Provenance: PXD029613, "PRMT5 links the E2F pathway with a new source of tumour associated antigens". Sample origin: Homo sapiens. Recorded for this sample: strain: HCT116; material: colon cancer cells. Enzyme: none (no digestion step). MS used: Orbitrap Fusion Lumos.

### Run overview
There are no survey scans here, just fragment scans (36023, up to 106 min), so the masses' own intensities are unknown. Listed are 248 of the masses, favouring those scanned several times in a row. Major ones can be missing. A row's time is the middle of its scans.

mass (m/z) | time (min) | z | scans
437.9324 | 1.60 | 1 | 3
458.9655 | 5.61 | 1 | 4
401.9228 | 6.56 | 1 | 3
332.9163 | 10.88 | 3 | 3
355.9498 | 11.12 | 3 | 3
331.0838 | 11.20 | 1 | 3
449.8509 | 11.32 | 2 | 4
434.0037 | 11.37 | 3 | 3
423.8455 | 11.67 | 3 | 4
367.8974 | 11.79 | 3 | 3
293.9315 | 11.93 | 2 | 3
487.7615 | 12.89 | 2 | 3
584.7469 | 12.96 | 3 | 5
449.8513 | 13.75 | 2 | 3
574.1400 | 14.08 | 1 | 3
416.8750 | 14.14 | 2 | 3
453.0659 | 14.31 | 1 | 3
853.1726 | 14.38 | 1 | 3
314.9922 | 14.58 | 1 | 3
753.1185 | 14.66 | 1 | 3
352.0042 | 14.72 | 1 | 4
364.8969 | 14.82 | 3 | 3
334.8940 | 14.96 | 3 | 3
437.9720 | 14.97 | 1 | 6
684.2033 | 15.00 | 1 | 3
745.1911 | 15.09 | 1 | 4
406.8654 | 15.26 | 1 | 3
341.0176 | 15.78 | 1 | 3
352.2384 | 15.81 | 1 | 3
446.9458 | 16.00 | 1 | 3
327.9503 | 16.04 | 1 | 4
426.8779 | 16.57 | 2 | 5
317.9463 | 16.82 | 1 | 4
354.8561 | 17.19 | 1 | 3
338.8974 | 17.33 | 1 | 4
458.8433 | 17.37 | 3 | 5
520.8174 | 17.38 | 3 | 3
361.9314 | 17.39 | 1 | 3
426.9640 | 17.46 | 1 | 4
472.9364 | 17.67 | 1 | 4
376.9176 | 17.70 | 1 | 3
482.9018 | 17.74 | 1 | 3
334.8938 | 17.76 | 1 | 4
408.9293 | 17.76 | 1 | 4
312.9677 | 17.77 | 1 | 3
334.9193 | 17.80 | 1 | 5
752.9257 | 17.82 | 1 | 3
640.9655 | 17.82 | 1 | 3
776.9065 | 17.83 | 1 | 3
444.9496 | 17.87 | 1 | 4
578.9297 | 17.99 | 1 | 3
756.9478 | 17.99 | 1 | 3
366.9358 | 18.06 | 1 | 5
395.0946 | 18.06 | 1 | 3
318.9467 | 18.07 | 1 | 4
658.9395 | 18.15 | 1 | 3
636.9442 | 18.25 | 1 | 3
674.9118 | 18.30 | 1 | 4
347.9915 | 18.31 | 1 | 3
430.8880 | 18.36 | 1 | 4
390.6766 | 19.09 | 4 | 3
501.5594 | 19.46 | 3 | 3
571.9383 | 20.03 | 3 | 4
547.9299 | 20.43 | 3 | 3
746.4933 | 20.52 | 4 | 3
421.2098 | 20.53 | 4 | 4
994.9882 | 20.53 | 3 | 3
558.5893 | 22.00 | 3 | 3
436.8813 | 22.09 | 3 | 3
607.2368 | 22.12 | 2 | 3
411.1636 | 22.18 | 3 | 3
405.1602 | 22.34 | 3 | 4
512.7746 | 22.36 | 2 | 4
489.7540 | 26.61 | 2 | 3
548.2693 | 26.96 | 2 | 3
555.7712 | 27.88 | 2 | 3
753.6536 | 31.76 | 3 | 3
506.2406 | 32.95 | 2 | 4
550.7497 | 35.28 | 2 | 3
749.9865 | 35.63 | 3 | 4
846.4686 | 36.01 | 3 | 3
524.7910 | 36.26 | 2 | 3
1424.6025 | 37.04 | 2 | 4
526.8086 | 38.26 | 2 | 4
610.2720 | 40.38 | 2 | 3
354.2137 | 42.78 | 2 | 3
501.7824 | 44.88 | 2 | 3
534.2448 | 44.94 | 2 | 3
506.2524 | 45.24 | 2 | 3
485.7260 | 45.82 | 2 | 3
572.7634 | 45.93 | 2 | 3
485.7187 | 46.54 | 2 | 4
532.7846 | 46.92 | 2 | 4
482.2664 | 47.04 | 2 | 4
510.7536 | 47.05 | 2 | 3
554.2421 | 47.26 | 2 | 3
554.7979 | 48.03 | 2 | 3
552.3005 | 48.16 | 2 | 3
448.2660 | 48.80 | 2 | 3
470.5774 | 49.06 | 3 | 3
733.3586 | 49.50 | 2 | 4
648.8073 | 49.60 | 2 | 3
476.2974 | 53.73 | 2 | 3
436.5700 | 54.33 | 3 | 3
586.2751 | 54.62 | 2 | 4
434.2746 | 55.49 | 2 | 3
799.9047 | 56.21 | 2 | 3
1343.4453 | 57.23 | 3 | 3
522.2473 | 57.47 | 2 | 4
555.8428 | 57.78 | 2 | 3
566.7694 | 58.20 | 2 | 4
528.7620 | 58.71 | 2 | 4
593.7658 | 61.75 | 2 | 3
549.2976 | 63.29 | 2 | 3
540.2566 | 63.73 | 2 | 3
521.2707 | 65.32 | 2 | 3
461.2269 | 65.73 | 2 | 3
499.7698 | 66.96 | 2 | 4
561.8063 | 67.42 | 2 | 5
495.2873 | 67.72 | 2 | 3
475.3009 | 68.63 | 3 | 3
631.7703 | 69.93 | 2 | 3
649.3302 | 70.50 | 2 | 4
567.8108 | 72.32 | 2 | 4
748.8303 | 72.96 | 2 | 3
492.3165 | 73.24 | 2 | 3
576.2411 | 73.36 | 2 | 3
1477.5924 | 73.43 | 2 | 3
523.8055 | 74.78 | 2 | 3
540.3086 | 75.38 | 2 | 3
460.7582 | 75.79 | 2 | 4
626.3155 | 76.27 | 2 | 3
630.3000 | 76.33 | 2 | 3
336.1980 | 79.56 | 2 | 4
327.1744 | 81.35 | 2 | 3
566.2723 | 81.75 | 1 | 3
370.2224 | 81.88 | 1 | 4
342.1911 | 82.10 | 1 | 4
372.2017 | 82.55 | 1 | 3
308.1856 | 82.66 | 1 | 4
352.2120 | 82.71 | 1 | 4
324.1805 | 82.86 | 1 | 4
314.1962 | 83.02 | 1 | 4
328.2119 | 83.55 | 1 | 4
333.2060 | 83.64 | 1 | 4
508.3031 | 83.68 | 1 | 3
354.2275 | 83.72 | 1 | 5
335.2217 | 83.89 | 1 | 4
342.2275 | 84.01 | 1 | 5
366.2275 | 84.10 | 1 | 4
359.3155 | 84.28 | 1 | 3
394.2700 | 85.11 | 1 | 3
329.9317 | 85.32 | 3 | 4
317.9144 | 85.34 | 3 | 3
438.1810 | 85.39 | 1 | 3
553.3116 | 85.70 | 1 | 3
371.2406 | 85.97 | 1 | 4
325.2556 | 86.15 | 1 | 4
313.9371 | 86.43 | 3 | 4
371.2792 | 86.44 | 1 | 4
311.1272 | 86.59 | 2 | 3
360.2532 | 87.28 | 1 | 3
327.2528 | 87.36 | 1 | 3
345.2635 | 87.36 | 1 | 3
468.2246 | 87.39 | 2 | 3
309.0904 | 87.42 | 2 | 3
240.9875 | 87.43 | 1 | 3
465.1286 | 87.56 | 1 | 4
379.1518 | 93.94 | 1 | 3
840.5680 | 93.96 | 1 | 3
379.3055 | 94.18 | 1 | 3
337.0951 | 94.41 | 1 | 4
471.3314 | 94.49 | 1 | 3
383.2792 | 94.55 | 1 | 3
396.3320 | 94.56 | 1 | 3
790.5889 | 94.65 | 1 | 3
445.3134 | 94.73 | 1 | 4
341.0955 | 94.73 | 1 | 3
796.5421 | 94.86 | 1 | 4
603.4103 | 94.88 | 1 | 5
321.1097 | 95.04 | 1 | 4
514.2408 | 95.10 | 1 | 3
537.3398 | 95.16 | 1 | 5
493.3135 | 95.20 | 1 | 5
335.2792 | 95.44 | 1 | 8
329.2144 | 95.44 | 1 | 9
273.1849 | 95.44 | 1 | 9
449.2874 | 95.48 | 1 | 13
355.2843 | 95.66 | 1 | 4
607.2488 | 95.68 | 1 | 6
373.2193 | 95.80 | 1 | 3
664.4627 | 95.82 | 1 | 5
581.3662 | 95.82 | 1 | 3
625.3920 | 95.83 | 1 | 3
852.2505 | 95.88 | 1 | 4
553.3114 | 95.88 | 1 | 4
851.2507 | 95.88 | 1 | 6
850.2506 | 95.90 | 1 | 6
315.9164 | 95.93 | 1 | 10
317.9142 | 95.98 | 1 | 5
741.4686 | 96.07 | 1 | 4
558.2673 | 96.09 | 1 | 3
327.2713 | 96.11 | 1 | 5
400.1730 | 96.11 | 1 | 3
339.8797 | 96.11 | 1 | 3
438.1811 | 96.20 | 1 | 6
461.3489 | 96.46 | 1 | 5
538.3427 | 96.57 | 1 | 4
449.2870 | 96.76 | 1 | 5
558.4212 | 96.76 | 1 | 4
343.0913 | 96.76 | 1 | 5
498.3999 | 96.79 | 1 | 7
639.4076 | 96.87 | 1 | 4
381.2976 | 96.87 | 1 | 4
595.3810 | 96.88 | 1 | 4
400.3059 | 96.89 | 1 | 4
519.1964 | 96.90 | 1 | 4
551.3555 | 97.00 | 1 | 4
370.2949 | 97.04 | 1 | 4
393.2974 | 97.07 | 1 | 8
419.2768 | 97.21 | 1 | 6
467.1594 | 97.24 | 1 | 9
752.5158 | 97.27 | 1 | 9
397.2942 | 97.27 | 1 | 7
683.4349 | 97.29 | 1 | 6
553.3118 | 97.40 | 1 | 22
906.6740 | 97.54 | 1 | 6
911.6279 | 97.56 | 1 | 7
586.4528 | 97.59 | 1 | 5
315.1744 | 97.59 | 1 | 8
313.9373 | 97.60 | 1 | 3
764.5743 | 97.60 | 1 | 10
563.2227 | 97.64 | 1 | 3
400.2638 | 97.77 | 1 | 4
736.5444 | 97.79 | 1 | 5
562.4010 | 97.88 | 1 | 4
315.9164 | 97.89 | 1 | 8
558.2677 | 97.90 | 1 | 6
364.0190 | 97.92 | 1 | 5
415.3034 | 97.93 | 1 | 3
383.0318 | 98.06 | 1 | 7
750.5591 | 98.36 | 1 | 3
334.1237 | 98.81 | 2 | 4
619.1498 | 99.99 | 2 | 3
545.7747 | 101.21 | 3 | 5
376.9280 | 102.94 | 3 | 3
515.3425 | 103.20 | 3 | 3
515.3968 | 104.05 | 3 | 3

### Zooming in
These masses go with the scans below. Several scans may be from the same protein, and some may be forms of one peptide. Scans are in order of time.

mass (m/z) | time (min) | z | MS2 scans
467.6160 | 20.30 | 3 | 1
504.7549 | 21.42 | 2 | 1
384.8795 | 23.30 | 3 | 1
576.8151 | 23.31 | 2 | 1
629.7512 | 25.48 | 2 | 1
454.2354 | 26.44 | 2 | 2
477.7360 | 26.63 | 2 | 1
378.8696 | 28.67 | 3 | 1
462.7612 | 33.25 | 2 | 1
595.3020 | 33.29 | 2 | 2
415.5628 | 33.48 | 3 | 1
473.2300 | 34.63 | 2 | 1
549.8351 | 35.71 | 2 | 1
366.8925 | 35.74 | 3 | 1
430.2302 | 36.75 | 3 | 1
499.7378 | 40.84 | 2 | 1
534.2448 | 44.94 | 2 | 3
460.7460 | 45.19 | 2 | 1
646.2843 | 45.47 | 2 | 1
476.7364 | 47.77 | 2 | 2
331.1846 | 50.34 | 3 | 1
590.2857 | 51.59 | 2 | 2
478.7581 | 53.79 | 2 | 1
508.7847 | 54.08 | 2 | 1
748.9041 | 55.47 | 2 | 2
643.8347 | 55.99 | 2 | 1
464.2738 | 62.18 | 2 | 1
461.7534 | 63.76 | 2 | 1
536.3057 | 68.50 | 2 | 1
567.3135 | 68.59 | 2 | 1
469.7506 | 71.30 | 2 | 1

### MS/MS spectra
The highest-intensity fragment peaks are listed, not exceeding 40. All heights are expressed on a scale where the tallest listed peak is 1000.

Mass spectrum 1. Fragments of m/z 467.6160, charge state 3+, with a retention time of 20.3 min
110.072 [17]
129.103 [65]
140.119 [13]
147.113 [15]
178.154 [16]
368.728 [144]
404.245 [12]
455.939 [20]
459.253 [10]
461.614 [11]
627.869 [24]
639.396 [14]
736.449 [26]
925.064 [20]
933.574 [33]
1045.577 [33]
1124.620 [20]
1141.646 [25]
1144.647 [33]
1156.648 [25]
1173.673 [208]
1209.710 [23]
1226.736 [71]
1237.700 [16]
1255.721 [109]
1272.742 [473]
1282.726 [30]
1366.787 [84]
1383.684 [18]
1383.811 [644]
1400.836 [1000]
Labelled peaks:
* 147.11 = y1 +K
* 1045.58 = y8
* 1173.67 = y9 +K
* 1272.74 = y10 +V
* 1141.65 = b9
* 627.87 = b10 2+ +I
* 129.10 = y1-H2O
* 1156.65 = y9-NH3
* 1255.72 = y10-NH3
* 1124.62 = b9-NH3
* 1237.70 = b10-NH3
* 461.61 = parent-H2O 3+
* 1400.84 = parent
Leading candidate: KVKSREREQIK
ID confidence: firm, 99%
Other possibilities: none
Protein: Keratin, type II cytoskeletal 1 (KRT1, P04264) (or a close relative), a common contaminant

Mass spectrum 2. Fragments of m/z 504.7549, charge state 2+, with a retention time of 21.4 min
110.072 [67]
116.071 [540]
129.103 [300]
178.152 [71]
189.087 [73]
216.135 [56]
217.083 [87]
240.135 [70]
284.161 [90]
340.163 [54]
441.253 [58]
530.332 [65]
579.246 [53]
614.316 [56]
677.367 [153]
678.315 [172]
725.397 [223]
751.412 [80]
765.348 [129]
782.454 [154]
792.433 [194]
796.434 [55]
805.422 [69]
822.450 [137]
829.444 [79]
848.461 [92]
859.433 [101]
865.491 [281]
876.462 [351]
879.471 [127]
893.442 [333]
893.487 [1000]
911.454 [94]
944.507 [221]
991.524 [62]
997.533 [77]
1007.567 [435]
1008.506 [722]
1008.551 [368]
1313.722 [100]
Labelled peaks:
* 116.07 = y1 +P
* 792.43 = y7
* 217.08 = b2 +SE
* 579.25 = b5 +M[+15.9949]SK
* 678.32 = b6 +V
* 765.35 = b7 +S
* 893.44 = b8 +K
* 614.32 = b6-CH4SO
* 829.44 = b8-CH4SO
* 189.09 = a2
* 1008.51 = parent
Leading candidate: SEM[+15.9949]SKVSKP
ID confidence: firm, 99%
Other possibilities: none
Protein: General transcription factor 3C polypeptide 2 (GTF3C2, Q8WUA4)
Looks chimeric with: KEKPNQPAP (2+), giving y3 284.16, b6 725.40, y7 751.41, b7 822.45, b8 893.49

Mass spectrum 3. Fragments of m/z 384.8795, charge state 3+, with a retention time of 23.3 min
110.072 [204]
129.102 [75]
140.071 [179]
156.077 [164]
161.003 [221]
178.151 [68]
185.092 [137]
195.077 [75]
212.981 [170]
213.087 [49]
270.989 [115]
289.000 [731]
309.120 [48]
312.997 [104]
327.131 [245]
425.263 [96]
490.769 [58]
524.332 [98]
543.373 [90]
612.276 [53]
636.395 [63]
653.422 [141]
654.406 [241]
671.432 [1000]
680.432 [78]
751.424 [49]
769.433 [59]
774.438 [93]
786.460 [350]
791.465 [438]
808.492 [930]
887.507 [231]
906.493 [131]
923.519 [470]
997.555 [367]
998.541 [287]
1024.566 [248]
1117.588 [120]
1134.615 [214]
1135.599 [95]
Labelled peaks:
* 156.08 = y1 +H
* 425.26 = y3 +LR
* 524.33 = y4 +V
* 680.43 = y5 +R
* 808.49 = y6 +Q
* 923.52 = y7 +D
* 1024.57 = y8 +T
* 997.56 = b8
* 791.47 = y6-NH3
* 906.49 = y7-NH3
* 213.09 = b2-NH3
* 327.13 = b3-H2O
* 612.28 = b5-NH3
* 490.77 = b8-NH3 2+
* 110.07 = imm. H
Leading candidate: QTDQRVLRH
ID confidence: firm, 99%
Other possibilities: none
Protein: Small G protein signaling modulator 3 (SGSM3, Q96HU1)

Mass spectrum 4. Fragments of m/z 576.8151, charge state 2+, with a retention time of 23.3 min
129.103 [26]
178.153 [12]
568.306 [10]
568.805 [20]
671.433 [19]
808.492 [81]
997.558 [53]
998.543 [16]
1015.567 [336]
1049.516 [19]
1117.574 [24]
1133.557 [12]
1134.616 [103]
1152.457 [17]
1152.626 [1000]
Labelled peaks:
* 808.49 = y6
* 997.56 = b8
* 568.31 = parent-NH3 2+
* 1152.63 = parent
Leading candidate: QTDQRVLRH
ID confidence: good, 90%
Other possibilities: none
Protein: Small G protein signaling modulator 3 (SGSM3, Q96HU1)

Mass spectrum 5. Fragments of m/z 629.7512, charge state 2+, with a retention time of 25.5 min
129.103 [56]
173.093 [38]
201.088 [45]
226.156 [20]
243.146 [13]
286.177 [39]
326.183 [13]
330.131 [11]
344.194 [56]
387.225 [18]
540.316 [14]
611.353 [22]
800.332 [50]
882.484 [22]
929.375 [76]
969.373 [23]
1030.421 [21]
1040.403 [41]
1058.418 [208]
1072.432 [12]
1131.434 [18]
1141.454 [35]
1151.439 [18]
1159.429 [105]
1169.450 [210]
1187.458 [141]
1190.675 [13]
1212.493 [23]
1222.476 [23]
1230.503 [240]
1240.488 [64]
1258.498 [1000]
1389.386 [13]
Labelled peaks: no assignments
Leading candidate: unidentified

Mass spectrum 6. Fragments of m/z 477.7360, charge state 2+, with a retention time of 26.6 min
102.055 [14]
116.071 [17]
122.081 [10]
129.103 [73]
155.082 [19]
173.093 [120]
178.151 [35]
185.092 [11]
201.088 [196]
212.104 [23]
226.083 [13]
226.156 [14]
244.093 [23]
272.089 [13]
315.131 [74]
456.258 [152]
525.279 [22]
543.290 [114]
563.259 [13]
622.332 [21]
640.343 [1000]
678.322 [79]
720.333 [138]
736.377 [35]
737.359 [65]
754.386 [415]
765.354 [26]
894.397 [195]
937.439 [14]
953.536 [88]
Labelled peaks:
* 116.07 = y1 +P
* 456.26 = y4 +PRS
* 543.29 = y5 +S
* 640.34 = y6 +P
* 754.39 = y7 +N
* 201.09 = b2 +AE
* 315.13 = b3 +N
* 185.09 = y2-H2O
* 525.28 = y5-H2O
* 622.33 = y6-H2O
* 736.38 = y7-H2O
* 737.36 = y7-NH3
* 173.09 = a2
* 212.10 = int NP
* 226.08 = int EN-H2O
* 244.09 = int EN
* 102.06 = imm. E
Leading candidate: AENPSPRSP
ID confidence: firm, 99%
Other possibilities: none
Protein: Denticleless protein homolog (DTL, Q9NZJ0)

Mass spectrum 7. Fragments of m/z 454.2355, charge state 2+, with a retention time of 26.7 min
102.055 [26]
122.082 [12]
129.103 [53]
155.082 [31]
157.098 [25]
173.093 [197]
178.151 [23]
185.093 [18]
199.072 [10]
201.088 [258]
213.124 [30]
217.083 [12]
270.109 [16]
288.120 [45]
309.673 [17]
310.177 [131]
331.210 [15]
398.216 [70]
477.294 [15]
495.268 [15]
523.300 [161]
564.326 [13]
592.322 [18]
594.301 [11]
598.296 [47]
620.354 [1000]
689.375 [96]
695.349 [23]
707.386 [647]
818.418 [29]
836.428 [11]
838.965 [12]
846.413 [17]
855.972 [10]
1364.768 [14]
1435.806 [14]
Labelled peaks:
* 213.12 = y2 +PP
* 310.18 = y3 +P
* 523.30 = y5 +GR
* 620.35 = y6 +P
* 707.39 = y7 +S
* 836.43 = y8 +E
* 201.09 = b2 +AE
* 288.12 = b3 +S
* 598.30 = b6 +PGR
* 695.35 = b7 +P
* 689.38 = y7-H2O
* 818.42 = y8-H2O
* 270.11 = b3-H2O
* 173.09 = a2
* 155.08 = int PG
* 157.10 = int SP-CO
* 185.09 = int SP
* 199.07 = int ES-H2O
* 217.08 = int ES
* 398.22 = int SPGR
* 102.06 = imm. E
Leading candidate: AESPGRPPP
ID confidence: firm, 99%
Other possibilities: none
Protein: Tensin-2 (TNS2, Q63HR2)

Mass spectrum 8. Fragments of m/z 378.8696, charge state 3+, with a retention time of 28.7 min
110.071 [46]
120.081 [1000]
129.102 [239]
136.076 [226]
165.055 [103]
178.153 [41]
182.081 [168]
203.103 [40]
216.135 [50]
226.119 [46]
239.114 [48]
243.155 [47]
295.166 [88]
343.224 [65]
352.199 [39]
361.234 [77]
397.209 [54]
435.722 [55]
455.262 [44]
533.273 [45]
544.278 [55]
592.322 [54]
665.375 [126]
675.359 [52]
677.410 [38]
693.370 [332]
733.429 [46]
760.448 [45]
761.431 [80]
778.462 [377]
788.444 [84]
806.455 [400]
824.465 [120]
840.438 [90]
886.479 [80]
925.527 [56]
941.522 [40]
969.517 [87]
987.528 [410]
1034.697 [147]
Labelled peaks:
* 182.08 = y1 +Y
* 226.12 = b2 +PQ
* 455.26 = b4 +TK
* 592.32 = b5 +H
* 806.46 = b7 +LT
* 788.44 = b7-H2O
* 778.46 = a7
* 352.20 = int HLT
* 110.07 = imm. H
* 120.08 = imm. F
* 136.08 = imm. Y
Leading candidate: PQTKHLTFY
ID confidence: firm, 98%
Other possibilities: none
Protein: Putative C->U-editing enzyme APOBEC-4 (APOBEC4, Q8WW27)

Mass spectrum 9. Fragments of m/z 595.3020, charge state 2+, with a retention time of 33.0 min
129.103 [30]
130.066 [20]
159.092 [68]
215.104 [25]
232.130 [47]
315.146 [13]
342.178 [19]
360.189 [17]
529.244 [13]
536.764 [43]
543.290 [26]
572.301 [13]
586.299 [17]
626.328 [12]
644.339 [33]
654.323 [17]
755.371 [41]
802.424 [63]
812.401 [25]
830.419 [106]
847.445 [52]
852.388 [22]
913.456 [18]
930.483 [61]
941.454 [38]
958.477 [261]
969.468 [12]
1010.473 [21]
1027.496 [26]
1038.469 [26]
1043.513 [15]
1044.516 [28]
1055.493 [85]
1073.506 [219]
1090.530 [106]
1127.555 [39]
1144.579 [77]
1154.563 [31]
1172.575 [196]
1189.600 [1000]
Labelled peaks:
* 232.13 = y2 +NV
* 360.19 = y3 +Q
* 543.29 = b4
* 644.34 = b5 +T
* 830.42 = b6 +W
* 958.48 = b7 +Q
* 536.76 = b8 2+ +N
* 215.10 = y2-NH3
* 342.18 = y3-H2O
* 529.24 = y4-NH3
* 626.33 = b5-H2O
* 812.40 = b6-H2O
* 941.45 = b7-NH3
* 1055.49 = b8-NH3
* 802.42 = a6
* 930.48 = a7
* 586.30 = parent-H2O 2+
* 1189.60 = parent
* 159.09 = imm. W
Leading candidate: REKETWQNV
ID confidence: good, 95%
Other possibilities: none
Protein: Gamma-tubulin complex component 5 (TUBGCP5, Q96RT8)

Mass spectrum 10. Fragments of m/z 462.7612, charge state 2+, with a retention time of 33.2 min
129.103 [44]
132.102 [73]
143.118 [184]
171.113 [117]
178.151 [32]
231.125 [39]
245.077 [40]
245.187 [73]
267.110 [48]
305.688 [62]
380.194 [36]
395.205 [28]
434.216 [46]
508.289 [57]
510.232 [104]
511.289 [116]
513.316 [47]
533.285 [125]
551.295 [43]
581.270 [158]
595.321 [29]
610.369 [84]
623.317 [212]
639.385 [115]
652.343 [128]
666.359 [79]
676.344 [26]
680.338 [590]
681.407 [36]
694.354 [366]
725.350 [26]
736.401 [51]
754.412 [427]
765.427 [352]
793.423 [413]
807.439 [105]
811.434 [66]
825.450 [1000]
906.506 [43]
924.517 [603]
Labelled peaks:
* 132.10 = y1 +L
* 245.19 = y2 +L
* 511.29 = y4 +HE
* 639.39 = y5 +K
* 754.41 = y6 +D
* 825.45 = y7 +A
* 171.11 = b2 +VA
* 551.30 = b5 +DKH
* 680.34 = b6 +E
* 793.42 = b7 +L
* 736.40 = y6-H2O
* 807.44 = y7-H2O
* 533.29 = b5-H2O
* 143.12 = a2
* 652.34 = a6
* 765.43 = a7
* 924.52 = parent
* 267.11 = int HE
* 380.19 = int HEL
* 395.21 = int KHE
* 508.29 = int KHEL
* 510.23 = int DKHE
Leading candidate: VADKHELL
ID confidence: firm, 99%
Other possibilities: none
Protein: Eukaryotic translation initiation factor 3 subunit H (EIF3H, O15372)

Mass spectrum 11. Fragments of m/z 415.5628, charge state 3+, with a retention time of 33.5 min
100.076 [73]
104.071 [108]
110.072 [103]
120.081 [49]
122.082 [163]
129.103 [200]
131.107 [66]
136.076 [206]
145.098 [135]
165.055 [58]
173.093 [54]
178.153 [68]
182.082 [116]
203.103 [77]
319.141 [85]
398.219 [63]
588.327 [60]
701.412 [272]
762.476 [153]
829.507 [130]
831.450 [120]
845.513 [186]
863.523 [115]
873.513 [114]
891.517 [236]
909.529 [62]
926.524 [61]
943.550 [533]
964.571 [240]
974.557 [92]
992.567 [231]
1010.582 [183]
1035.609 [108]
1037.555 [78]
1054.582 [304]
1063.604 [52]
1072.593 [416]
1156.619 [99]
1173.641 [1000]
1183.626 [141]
Labelled peaks:
* 182.08 = y1 +Y
* 319.14 = y2 +H
* 588.33 = y4 +RL
* 701.41 = y5 +L
* 829.51 = y6 +K
* 943.55 = y7 +N
* 1072.59 = y8 +E
* 1173.64 = y9 +T
* 173.09 = b2 +AT
* 1063.60 = b9
* 1054.58 = y8-H2O
* 1156.62 = y9-NH3
* 145.10 = a2
* 1035.61 = a9
* 110.07 = imm. H
* 136.08 = imm. Y
Leading candidate: ATENKLRLHY
ID confidence: firm, 99%
Other possibilities: none
Protein: Nuclear pore complex protein Nup93 (NUP93, Q8N1F7)

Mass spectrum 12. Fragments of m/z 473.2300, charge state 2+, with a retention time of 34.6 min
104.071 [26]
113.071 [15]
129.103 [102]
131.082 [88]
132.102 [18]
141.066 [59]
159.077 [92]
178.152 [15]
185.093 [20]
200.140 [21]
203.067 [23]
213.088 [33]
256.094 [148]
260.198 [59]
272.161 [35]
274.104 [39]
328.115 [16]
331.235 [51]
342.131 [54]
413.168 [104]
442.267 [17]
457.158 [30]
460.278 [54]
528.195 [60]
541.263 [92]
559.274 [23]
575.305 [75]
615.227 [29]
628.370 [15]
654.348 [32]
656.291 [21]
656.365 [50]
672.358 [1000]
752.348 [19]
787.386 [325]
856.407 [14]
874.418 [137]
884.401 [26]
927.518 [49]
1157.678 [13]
Labelled peaks:
* 132.10 = y1 +L
* 260.20 = y2 +K
* 331.24 = y3 +A
* 460.28 = y4 +E
* 575.31 = y5 +D
* 672.36 = y6 +P
* 787.39 = y7 +D
* 874.42 = y8 +S
* 159.08 = b2 +AS
* 274.10 = b3 +D
* 615.23 = b6 +PDE
* 442.27 = y4-H2O
* 654.35 = y6-H2O
* 856.41 = y8-H2O
* 141.07 = b2-H2O
* 256.09 = b3-H2O
* 131.08 = a2
* 185.09 = int DP-CO
* 200.14 = int AK
* 203.07 = int SD
* 213.09 = int DP
* 328.12 = int DPD
* 342.13 = int PDE
* 413.17 = int PDEA
* 457.16 = int DPDE
* 541.26 = int PDEAK
Leading candidate: ASDPDEAKL
ID confidence: firm, 99%
Other possibilities: none
Protein: Protein flightless-1 homolog (FLII, Q13045)

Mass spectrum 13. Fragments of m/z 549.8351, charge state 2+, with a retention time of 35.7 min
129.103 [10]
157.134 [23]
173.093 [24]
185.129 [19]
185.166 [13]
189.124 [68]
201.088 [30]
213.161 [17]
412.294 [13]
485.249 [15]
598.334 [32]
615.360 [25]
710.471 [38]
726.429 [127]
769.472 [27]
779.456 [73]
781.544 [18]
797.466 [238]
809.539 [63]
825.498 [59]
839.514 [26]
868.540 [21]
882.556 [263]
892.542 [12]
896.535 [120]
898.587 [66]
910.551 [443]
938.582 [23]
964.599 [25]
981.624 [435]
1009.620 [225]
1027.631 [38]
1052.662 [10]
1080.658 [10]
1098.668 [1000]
Labelled peaks:
* 189.12 = y2 +VA
* 898.59 = y8
* 1027.63 = y9 +E
* 201.09 = b2 +AE
* 485.25 = b4 +QR
* 598.33 = b5 +L
* 726.43 = b6 +K
* 797.47 = b7 +A
* 910.55 = b8 +I
* 1009.62 = b9 +V
* 779.46 = b7-H2O
* 892.54 = b8-H2O
* 173.09 = a2
* 769.47 = a7
* 882.56 = a8
* 981.62 = a9
* 1098.67 = parent
* 412.29 = int KAIV
Leading candidate: AEQRLKAIVA
ID confidence: firm, 99%
Other possibilities: none
Protein: Conserved oligomeric Golgi complex subunit 4 (COG4, Q9H9E3)

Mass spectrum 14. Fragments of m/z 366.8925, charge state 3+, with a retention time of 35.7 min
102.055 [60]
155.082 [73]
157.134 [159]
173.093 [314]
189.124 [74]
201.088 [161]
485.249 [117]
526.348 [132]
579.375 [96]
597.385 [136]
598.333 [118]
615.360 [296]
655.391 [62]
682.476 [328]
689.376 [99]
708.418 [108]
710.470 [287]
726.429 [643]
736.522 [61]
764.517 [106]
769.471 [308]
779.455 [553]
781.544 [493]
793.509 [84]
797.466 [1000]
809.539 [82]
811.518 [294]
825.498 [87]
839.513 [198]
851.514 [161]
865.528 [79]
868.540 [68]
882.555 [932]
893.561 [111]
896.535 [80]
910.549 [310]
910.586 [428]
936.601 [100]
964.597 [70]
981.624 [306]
The same neutral mass as scan 13, at another charge and at about the same time. The peaks in common include scan 13's b2, b4, b5, b6, b7, b8 and y2.
Labelled peaks:
* 189.12 = y2 +VA
* 201.09 = b2 +AE
* 485.25 = b4 +QR
* 598.33 = b5 +L
* 726.43 = b6 +K
* 797.47 = b7 +A
* 910.55 = b8 +I
* 708.42 = b6-H2O
* 779.46 = b7-H2O
* 173.09 = a2
* 769.47 = a7
* 882.56 = a8
* 526.35 = int QRLK
* 102.06 = imm. E
Leading candidate: AEQRLKAIVA
ID confidence: firm, 99%
Other possibilities: none
Protein: Conserved oligomeric Golgi complex subunit 4 (COG4, Q9H9E3)

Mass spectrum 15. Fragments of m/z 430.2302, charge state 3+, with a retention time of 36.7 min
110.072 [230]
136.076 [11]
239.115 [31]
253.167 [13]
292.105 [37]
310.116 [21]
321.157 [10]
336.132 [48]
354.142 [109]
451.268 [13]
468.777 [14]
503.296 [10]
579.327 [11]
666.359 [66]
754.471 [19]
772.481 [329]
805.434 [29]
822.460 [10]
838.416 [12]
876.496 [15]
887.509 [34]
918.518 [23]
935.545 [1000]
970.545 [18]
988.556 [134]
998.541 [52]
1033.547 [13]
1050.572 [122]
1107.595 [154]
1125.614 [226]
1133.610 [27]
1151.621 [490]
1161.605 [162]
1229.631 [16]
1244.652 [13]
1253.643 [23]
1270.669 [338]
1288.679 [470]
Labelled peaks:
* 451.27 = y3 +LRY
* 579.33 = y4 +Q
* 666.36 = y5 +S
* 822.46 = y6 +R
* 935.55 = y7 +I
* 1050.57 = y8 +D
* 1151.62 = y9 +T
* 239.12 = b2 +HT
* 354.14 = b3 +D
* 838.42 = b7
* 321.16 = y2-NH3
* 805.43 = y6-NH3
* 918.52 = y7-NH3
* 1033.55 = y8-NH3
* 1133.61 = y9-H2O
* 336.13 = b3-H2O
* 1288.68 = parent
* 110.07 = imm. H
* 136.08 = imm. Y
Leading candidate: HTDIRSQLRY
ID confidence: firm, 99%
Other possibilities: none
Protein: Chaperone Ric-8B (RIC8B, Q9NVN3)

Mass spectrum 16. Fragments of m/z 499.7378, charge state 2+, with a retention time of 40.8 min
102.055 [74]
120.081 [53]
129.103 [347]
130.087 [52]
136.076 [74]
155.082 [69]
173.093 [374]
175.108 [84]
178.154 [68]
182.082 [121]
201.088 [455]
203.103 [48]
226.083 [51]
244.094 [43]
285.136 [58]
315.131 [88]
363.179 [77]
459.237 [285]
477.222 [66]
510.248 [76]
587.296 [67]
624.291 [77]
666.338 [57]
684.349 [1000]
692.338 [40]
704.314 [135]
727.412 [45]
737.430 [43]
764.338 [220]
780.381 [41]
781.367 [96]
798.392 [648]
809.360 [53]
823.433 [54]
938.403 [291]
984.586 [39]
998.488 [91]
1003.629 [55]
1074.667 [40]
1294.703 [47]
Labelled peaks:
* 175.11 = y2 +GV
* 459.24 = y4 +HF
* 587.30 = y5 +Q
* 684.35 = y6 +P
* 798.39 = y7 +N
* 201.09 = b2 +AE
* 315.13 = b3 +N
* 781.37 = y7-NH3
* 173.09 = a2
* 226.08 = int EN-H2O
* 244.09 = int EN
* 285.14 = int HF
* 363.18 = int PQH
* 477.22 = int NPQH
* 510.25 = int PQHF
* 102.06 = imm. E
* 120.08 = imm. F
Leading candidate: AENPQHFGV
ID confidence: firm, 99%
Other possibilities: none
Protein: MAGUK p55 subfamily member 3 (MPP3, Q13368)

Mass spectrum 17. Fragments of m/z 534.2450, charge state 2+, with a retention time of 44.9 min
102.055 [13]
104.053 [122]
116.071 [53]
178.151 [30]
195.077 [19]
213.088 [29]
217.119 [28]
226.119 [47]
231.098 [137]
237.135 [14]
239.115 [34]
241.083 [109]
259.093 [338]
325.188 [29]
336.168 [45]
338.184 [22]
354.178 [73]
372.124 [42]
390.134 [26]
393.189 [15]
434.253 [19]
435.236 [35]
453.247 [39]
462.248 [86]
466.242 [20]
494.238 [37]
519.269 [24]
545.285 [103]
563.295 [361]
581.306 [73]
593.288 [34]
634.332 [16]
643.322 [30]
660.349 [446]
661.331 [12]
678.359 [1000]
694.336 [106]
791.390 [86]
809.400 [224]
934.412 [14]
Labelled peaks:
* 116.07 = y1 +P
* 217.12 = y2 +T
* 354.18 = y3 +H
* 453.25 = y4 +V
* 581.31 = y5 +Q
* 678.36 = y6 +P
* 809.40 = y7 +M
* 259.09 = b2 +EE
* 390.13 = b3 +M
* 336.17 = y3-H2O
* 435.24 = y4-H2O
* 563.30 = y5-H2O
* 660.35 = y6-H2O
* 661.33 = y6-NH3
* 791.39 = y7-H2O
* 241.08 = b2-H2O
* 372.12 = b3-H2O
* 934.41 = b8-H2O
* 102.06 = a1
* 231.10 = a2
* 226.12 = int PQ
* 237.14 = int VH
* 239.12 = int HT
* 325.19 = int PQV
* 338.18 = int VHT
* 462.25 = int PQVH
* 466.24 = int QVHT
* 104.05 = imm. M
Leading candidate: EEMPQVHTP
ID confidence: firm, 99%
Other possibilities: none
Protein: DNA replication licensing factor MCM3 (MCM3, P25205)

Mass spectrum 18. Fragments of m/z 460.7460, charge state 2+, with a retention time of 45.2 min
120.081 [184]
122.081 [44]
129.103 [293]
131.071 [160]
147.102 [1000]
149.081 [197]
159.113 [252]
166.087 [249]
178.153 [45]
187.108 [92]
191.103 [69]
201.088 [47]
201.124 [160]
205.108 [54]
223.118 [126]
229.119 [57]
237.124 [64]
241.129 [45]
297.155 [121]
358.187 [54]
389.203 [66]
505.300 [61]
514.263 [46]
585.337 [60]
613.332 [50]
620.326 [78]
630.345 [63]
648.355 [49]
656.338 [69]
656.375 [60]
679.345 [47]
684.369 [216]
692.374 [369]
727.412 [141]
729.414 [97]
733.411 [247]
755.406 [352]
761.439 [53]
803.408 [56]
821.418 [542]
Labelled peaks:
* 166.09 = y1 +F
* 237.12 = y2 +A
* 692.37 = y6
* 821.42 = y7 +E
* 229.12 = b2 +VE
* 514.26 = b4 +ER
* 613.33 = b5 +V
* 684.37 = b6 +A
* 755.41 = b7 +A
* 803.41 = y7-H2O
* 201.12 = a2
* 585.34 = a5
* 656.38 = a6
* 727.41 = a7
* 120.08 = imm. F
Leading candidate: VEERVAAF
ID confidence: firm, 99%
Other possibilities: none
Protein: Nuclear pore complex protein Nup93 (NUP93, Q8N1F7)

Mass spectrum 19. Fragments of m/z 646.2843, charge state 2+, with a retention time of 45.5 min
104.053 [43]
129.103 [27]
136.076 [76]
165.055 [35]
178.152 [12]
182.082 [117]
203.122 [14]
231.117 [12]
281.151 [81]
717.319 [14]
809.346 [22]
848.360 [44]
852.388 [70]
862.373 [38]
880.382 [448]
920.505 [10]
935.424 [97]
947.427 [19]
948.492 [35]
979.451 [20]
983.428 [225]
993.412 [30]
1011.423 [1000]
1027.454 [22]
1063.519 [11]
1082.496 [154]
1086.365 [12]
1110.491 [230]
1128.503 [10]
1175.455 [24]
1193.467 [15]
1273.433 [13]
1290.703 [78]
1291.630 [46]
Labelled peaks:
* 182.08 = y1 +Y
* 281.15 = y2 +V
* 1027.45 = y9
* 1128.50 = y10 +T
* 809.35 = b7
* 880.38 = b8 +A
* 1011.42 = b9 +M
* 1110.49 = b10 +V
* 862.37 = b8-H2O
* 993.41 = b9-H2O
* 852.39 = a8
* 983.43 = a9
* 1082.50 = a10
* 203.12 = int MV-CO
* 231.12 = int MV
* 104.05 = imm. M
* 136.08 = imm. Y
Leading candidate: YTERDGSAMVY
ID confidence: firm, 99%
Other possibilities: none
Protein: Serine/threonine-protein kinase DCLK2 (DCLK2, Q8N568)

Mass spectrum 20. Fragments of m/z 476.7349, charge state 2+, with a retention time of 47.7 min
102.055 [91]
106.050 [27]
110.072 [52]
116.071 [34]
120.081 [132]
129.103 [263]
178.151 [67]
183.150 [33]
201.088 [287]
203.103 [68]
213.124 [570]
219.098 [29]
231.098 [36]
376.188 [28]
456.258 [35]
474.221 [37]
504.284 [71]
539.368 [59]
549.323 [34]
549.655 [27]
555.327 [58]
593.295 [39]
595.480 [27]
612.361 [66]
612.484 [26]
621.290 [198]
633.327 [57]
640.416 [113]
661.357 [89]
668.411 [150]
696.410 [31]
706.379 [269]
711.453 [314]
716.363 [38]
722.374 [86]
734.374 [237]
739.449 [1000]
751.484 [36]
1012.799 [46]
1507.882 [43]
Labelled peaks:
* 219.10 = y2 +EA
* 722.37 = y6
* 231.10 = b2 +TE
* 474.22 = b4 +KD
* 621.29 = b5 +F
* 734.37 = b6 +L
* 201.09 = y2-H2O
* 716.36 = b6-H2O
* 203.10 = a2
* 593.30 = a5
* 706.38 = a6
* 376.19 = int DFL
* 504.28 = int KDFL
* 102.06 = imm. E
* 120.08 = imm. F
Leading candidate: TEKDFLEA
ID confidence: firm, 99%
Other possibilities: none
Protein: 26S proteasome regulatory subunit 7 (PSMC2, P35998)
Looks chimeric with: AEVRVIAPP (2+), giving y1 116.07, y2 213.12, b4 456.26, b5 555.33, b6 668.41, b7 739.45, y7 751.48

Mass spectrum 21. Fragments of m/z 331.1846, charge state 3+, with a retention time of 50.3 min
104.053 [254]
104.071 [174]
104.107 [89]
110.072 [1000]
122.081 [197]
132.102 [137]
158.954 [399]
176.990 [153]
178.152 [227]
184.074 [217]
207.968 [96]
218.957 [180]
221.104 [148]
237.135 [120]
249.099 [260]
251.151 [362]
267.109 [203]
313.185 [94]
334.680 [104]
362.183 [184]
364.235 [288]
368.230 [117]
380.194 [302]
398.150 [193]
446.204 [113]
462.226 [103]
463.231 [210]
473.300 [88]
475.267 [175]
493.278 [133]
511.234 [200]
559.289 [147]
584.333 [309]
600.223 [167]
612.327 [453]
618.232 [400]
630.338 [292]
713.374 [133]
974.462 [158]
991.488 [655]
Labelled peaks:
* 132.10 = y1 +L
* 368.23 = y3 +HV
* 398.15 = b3 +MEH
* 511.23 = b4 +L
* 362.18 = int EHL-H2O
* 364.24 = int HLI
* 380.19 = int EHL
* 493.28 = int EHLI
* 104.05 = imm. M
* 110.07 = imm. H
Leading candidate: MEHLIHVL
ID confidence: good, 85%
Other possibilities: LHELMHVL, speculative, 10%
Protein: General vesicular transport factor p115 (USO1, O60763)

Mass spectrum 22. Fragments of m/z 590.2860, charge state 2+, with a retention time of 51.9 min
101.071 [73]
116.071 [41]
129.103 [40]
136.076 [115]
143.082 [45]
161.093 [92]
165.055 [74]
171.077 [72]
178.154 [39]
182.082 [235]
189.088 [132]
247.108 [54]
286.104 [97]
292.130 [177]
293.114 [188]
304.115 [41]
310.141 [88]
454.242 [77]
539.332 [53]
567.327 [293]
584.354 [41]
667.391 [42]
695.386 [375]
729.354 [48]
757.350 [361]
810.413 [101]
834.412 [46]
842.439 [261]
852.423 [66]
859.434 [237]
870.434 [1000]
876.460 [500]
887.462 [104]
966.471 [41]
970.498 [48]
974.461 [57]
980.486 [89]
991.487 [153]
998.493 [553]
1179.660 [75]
Labelled peaks:
* 182.08 = y1 +Y
* 310.14 = y2 +Q
* 876.46 = y7
* 991.49 = y8 +D
* 189.09 = b2 +ST
* 304.12 = b3 +D
* 757.35 = b7
* 870.43 = b8 +L
* 998.49 = b9 +Q
* 292.13 = y2-H2O
* 293.11 = y2-NH3
* 859.43 = y7-NH3
* 974.46 = y8-NH3
* 171.08 = b2-H2O
* 286.10 = b3-H2O
* 852.42 = b8-H2O
* 980.49 = b9-H2O
* 161.09 = a2
* 729.35 = a7
* 842.44 = a8
* 970.50 = a9
* 454.24 = int PREA
* 567.33 = int PREAL
* 695.39 = int PREALQ
* 101.07 = imm. Q
* 136.08 = imm. Y
Leading candidate: STDPREALQY
ID confidence: firm, 99%
Other possibilities: none
Protein: Nuclear pore complex protein Nup93 (NUP93, Q8N1F7)

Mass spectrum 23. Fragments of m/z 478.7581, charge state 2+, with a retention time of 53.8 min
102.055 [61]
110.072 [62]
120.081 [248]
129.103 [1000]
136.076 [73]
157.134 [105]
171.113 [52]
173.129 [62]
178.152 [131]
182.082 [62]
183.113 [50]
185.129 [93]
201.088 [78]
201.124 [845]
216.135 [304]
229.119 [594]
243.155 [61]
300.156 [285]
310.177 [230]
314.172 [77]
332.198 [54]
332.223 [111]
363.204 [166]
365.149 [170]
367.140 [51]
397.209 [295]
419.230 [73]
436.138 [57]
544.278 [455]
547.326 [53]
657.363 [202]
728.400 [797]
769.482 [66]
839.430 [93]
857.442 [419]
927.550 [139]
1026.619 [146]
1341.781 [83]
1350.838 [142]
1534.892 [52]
Labelled peaks:
* 182.08 = y1 +Y
* 310.18 = y2 +K
* 397.21 = y3 +S
* 544.28 = y4 +F
* 657.36 = y5 +I
* 728.40 = y6 +A
* 857.44 = y7 +E
* 229.12 = b2 +VE
* 300.16 = b3 +A
* 839.43 = y7-H2O
* 201.12 = a2
* 157.13 = int AI-CO
* 185.13 = int AI
* 201.09 = int EA
* 216.14 = int SK
* 314.17 = int EAI
* 332.20 = int AIF
* 363.20 = int FSK
* 419.23 = int AIFS
* 102.06 = imm. E
* 120.08 = imm. F
* 136.08 = imm. Y
Leading candidate: VEAIFSKY
ID confidence: firm, 99%
Other possibilities: none
Protein: Heterogeneous nuclear ribonucleoprotein C-like 1 (HNRNPCL1, O60812) (or a close relative)

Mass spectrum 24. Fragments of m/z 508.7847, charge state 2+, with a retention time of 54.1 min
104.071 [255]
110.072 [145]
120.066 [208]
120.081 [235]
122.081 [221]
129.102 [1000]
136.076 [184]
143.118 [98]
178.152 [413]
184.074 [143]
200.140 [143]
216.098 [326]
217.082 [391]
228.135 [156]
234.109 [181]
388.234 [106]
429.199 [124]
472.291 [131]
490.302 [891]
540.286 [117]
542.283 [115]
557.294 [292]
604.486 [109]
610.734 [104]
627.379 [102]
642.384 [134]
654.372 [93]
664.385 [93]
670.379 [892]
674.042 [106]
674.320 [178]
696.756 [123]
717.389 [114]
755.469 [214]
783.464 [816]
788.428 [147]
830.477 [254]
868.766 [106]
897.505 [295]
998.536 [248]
Labelled peaks:
* 120.07 = y1 +T
* 234.11 = y2 +N
* 557.29 = b5
* 670.38 = b6 +I
* 783.46 = b7 +L
* 897.51 = b8 +N
* 216.10 = y2-H2O
* 217.08 = y2-NH3
* 642.38 = a6
* 755.47 = a7
* 429.20 = int LAED
Leading candidate: KLAEDILNT
ID confidence: fair, 80%
Other possibilities: KPTETLLNT, speculative, 15%
Protein: Protein flightless-1 homolog (FLII, Q13045), if the peptide is right

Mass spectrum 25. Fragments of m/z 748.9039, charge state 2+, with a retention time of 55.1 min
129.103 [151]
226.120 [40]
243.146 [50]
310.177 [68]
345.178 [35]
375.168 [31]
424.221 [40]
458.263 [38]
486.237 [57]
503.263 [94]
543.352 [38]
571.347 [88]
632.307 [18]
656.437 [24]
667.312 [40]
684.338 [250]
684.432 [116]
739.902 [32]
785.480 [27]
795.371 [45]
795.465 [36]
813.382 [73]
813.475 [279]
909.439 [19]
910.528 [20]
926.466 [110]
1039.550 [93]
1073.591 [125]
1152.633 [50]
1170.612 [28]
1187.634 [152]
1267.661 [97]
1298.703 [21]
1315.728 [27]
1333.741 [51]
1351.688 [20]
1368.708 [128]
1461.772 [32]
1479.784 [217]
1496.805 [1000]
Labelled peaks:
* 310.18 = y2 +KY
* 424.22 = y3 +N
* 684.34 = y5 +PY
* 813.38 = y6 +E
* 926.47 = y7 +L
* 1039.55 = y8 +L
* 1152.63 = y9 +L
* 1267.66 = y10 +D
* 1368.71 = y11 +T
* 345.18 = b3 +KTD
* 458.26 = b4 +L
* 571.35 = b5 +L
* 684.43 = b6 +L
* 813.48 = b7 +E
* 910.53 = b8 +P
* 1073.59 = b9 +Y
* 1187.63 = b10 +N
* 1315.73 = b11 +K
* 667.31 = y5-NH3
* 795.37 = y6-H2O
* 909.44 = y7-NH3
* 1351.69 = y11-NH3
* 795.47 = b7-H2O
* 1170.61 = b10-NH3
* 1298.70 = b11-NH3
* 543.35 = a5
* 656.44 = a6
* 785.48 = a7
* 739.90 = parent-H2O 2+
* 1496.81 = parent
* 243.15 = int NK
* 375.17 = int PYN
* 503.26 = int PYNK
Leading candidate: KTDLLLEPYNKY
ID confidence: firm, 99%
Other possibilities: none
Protein: Myosin-9 (MYH9, P35579)

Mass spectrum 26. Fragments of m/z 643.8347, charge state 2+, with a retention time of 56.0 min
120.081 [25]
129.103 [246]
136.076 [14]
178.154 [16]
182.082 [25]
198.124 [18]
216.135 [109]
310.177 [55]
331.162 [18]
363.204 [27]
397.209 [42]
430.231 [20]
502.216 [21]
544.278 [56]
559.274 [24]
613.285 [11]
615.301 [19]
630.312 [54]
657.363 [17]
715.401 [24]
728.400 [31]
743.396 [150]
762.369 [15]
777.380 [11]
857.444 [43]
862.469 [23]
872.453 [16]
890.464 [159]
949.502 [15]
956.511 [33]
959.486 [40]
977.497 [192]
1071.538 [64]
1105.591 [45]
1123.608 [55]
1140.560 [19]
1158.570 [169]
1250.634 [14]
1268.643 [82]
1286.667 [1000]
Compared with scan 23, this peptide measures about 330.15 Da heavier. Recurring here: scan 23's y1, y2, y3, y4, y5, y6 and y7. Shifted by that mass: scan 23's b2 to 559.27 (b5 here), b3 to 630.31 (b6 here).
Labelled peaks:
* 182.08 = y1 +Y
* 310.18 = y2 +K
* 397.21 = y3 +S
* 544.28 = y4 +F
* 657.36 = y5 +I
* 728.40 = y6 +A
* 857.44 = y7 +E
* 956.51 = y8 +V
* 1071.54 = y9 +D
* 1158.57 = y10 +S
* 216.14 = b2 +KS
* 331.16 = b3 +D
* 430.23 = b4 +V
* 559.27 = b5 +E
* 630.31 = b6 +A
* 743.40 = b7 +I
* 890.46 = b8 +F
* 977.50 = b9 +S
* 1105.59 = b10 +K
* 1140.56 = y10-H2O
* 198.12 = b2-H2O
* 613.29 = b6-NH3
* 872.45 = b8-H2O
* 959.49 = b9-H2O
* 715.40 = a7
* 862.47 = a8
* 949.50 = a9
* 1286.67 = parent
* 363.20 = int FSK
* 120.08 = imm. F
* 136.08 = imm. Y
Leading candidate: KSDVEAIFSKY
ID confidence: firm, 99%
Other possibilities: none
Protein: Heterogeneous nuclear ribonucleoprotein C-like 1 (HNRNPCL1, O60812) (or a close relative)

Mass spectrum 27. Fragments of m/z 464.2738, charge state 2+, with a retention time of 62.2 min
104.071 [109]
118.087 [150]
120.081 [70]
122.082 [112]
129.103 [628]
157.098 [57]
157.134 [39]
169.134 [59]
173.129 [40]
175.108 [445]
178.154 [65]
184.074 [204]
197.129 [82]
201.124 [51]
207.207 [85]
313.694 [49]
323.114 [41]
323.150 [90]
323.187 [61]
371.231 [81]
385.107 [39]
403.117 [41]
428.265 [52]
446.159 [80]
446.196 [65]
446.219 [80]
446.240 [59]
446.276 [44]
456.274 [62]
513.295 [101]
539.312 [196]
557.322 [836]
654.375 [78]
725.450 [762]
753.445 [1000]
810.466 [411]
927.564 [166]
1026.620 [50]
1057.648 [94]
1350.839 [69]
Labelled peaks:
* 118.09 = y1 +V
* 175.11 = y2 +G
* 371.23 = y4 +PV
* 456.27 = b3 +RLW
* 557.32 = b4 +T
* 654.38 = b5 +P
* 753.45 = b6 +V
* 810.47 = b7 +G
* 157.10 = y2-H2O
* 539.31 = b4-H2O
* 725.45 = a6
* 169.13 = int PV-CO
* 197.13 = int PV
Leading candidate: RLWTPVGV
ID confidence: firm, 99%
Other possibilities: none
Protein: Lysophosphatidic acid phosphatase type 6 (ACP6, Q9NPH0)

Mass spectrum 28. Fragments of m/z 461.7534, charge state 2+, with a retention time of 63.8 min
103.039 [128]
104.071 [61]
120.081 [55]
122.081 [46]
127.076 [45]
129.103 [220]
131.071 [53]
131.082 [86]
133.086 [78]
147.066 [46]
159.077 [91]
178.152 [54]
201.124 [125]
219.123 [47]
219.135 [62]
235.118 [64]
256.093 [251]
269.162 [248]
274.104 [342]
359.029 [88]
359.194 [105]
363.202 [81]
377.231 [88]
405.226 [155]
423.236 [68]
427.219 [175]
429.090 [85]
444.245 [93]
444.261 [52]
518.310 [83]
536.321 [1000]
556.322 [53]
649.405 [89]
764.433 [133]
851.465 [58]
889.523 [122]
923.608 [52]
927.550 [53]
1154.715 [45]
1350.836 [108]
Labelled peaks:
* 269.16 = y2 +HL
* 536.32 = y5 +PGL
* 649.41 = y6 +I
* 764.43 = y7 +D
* 851.47 = y8 +S
* 159.08 = b2 +AS
* 274.10 = b3 +D
* 256.09 = b3-H2O
* 131.08 = a2
* 405.23 = int PGLH
Leading candidate: ASDIPGLHL
ID confidence: firm, 98%
Other possibilities: none
Protein: Golgi-specific brefeldin A-resistance guanine nucleotide exchange factor 1 (GBF1, Q92538)

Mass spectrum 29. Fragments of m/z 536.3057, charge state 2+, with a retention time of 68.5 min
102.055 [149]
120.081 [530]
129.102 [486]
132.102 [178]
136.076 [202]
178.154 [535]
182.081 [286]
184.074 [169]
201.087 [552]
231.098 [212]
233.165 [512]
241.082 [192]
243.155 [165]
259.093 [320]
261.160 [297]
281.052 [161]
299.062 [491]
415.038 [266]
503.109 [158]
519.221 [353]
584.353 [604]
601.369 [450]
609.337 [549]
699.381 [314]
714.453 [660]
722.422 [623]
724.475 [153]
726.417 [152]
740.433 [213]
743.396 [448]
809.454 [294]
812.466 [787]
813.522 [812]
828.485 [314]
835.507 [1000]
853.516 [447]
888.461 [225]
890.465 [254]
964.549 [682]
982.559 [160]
Labelled peaks:
* 601.37 = y5
* 714.45 = y6 +I
* 813.52 = y7 +V
* 259.09 = b2 +EE
* 740.43 = b6
* 853.52 = b7 +L
* 982.56 = b8 +E
* 201.09 = y2-H2O
* 241.08 = b2-H2O
* 609.34 = b5-H2O
* 722.42 = b6-H2O
* 835.51 = b7-H2O
* 964.55 = b8-H2O
* 102.06 = a1
* 231.10 = a2
Leading candidate: EEVIRLLEA
ID confidence: firm, 99%
Other possibilities: none
Protein: Syntaxin-binding protein 4 (STXBP4, Q6ZWJ1)

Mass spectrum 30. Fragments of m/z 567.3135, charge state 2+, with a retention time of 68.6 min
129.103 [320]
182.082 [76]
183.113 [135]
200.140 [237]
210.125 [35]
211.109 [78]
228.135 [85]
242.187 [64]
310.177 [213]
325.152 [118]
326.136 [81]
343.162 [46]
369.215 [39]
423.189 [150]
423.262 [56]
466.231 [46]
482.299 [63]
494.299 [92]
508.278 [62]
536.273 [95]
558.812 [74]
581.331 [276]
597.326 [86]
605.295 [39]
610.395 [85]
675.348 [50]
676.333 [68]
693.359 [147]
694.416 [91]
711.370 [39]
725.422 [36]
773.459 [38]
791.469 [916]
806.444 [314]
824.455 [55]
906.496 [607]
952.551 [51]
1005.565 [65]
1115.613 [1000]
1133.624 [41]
Labelled peaks:
* 182.08 = y1 +Y
* 310.18 = y2 +K
* 423.26 = y3 +L
* 494.30 = y4 +A
* 581.33 = y5 +S
* 694.42 = y6 +L
* 791.47 = y7 +P
* 906.50 = y8 +D
* 1005.57 = y9 +V
* 228.14 = b2 +QV
* 343.16 = b3 +D
* 711.37 = b7
* 824.46 = b8 +L
* 952.55 = b9 +K
* 773.46 = y7-H2O
* 210.13 = b2-H2O
* 211.11 = b2-NH3
* 325.15 = b3-H2O
* 326.14 = b3-NH3
* 423.19 = b4-NH3
* 536.27 = b5-NH3
* 693.36 = b7-H2O
* 806.44 = b8-H2O
* 200.14 = a2
* 1133.62 = parent
* 242.19 = int LK
* 369.22 = int PLSA
* 482.30 = int PLSAL
* 610.40 = int PLSALK
Leading candidate: QVDPLSALKY
ID confidence: firm, 99%
Other possibilities: none
Protein: Muskelin (MKLN1, Q9UL63)

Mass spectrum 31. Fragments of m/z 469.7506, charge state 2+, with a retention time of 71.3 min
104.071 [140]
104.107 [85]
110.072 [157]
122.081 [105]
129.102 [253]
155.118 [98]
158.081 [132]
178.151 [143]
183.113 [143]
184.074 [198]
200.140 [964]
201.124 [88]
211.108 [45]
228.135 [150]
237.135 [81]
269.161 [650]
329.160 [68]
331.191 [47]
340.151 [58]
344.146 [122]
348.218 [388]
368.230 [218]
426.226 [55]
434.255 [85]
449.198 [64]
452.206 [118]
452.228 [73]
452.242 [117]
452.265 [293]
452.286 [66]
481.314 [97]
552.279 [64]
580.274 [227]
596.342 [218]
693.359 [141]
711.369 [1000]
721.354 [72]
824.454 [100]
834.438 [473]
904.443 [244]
Labelled peaks:
* 269.16 = y2 +HI
* 368.23 = y3 +V
* 481.31 = y4 +I
* 596.34 = y5 +D
* 711.37 = y6 +D
* 824.45 = y7 +L
* 228.14 = b2 +NL
* 693.36 = y6-H2O
* 211.11 = b2-NH3
* 200.14 = a2
* 237.14 = int VH
* 344.15 = int LDD
* 110.07 = imm. H
Leading candidate: NLDDIVHI
ID confidence: firm, 99%
Other possibilities: none
Protein: Nuclear pore complex protein Nup98-Nup96 (NUP98, P52948)

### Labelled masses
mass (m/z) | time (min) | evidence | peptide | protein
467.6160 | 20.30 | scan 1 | KVKSREREQIK | KRT1 (or a close relative), a contaminant
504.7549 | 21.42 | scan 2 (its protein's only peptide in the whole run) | SEM[+15.9949]SKVSKP | GTF3C2 (rests on one peptide)
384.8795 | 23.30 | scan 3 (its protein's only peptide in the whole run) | QTDQRVLRH | SGSM3 (rests on one peptide)
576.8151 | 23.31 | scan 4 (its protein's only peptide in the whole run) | QTDQRVLRH | SGSM3 (rests on one peptide)
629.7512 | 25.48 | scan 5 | unknown | -
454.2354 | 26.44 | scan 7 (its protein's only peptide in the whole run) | AESPGRPPP | TNS2 (rests on one peptide)
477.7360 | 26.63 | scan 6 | AENPSPRSP | DTL
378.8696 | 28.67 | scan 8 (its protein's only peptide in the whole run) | PQTKHLTFY | APOBEC4 (rests on one peptide)
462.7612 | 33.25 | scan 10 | VADKHELL | EIF3H
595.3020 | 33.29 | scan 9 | REKETWQNV | TUBGCP5
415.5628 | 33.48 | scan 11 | ATENKLRLHY | NUP93
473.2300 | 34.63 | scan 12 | ASDPDEAKL | FLII
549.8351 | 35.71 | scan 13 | AEQRLKAIVA | COG4
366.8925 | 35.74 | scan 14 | AEQRLKAIVA | COG4
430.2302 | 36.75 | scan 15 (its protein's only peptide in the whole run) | HTDIRSQLRY | RIC8B (rests on one peptide)
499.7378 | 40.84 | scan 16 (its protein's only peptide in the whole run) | AENPQHFGV | MPP3 (rests on one peptide)
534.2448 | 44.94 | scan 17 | EEMPQVHTP | MCM3
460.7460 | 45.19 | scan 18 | VEERVAAF | NUP93
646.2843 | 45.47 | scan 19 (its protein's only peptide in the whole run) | YTERDGSAMVY | DCLK2 (rests on one peptide)
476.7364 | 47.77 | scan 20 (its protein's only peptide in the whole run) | TEKDFLEA | PSMC2 (rests on one peptide)
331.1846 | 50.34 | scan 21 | MEHLIHVL | USO1
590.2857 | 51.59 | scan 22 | STDPREALQY | NUP93
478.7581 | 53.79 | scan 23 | VEAIFSKY | HNRNPCL1 (or a close relative)
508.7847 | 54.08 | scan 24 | KLAEDILNT (uncertain) | FLII, if the peptide is right
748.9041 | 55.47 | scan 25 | KTDLLLEPYNKY | MYH9
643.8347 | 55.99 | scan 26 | KSDVEAIFSKY | HNRNPCL1 (or a close relative)
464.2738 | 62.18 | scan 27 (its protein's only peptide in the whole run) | RLWTPVGV | ACP6 (rests on one peptide)
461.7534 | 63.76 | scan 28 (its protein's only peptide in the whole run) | ASDIPGLHL | GBF1 (rests on one peptide)
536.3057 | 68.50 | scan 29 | EEVIRLLEA | STXBP4
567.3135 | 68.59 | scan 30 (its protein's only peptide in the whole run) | QVDPLSALKY | MKLN1 (rests on one peptide)
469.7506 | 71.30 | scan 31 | NLDDIVHI | NUP98

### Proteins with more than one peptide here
- Scans 11, 18 and 22: 3 peptides of Nuclear pore complex protein Nup93 (NUP93, Q8N1F7). These scans cover residues 366-375, 541-550 and 727-734 of its 819 residues.
- Scans 23 and 26: 2 peptides of Heterogeneous nuclear ribonucleoprotein C-like 1 (HNRNPCL1, O60812). These scans cover residues 30-40 of its 293 residues. Each could also come from a close relative.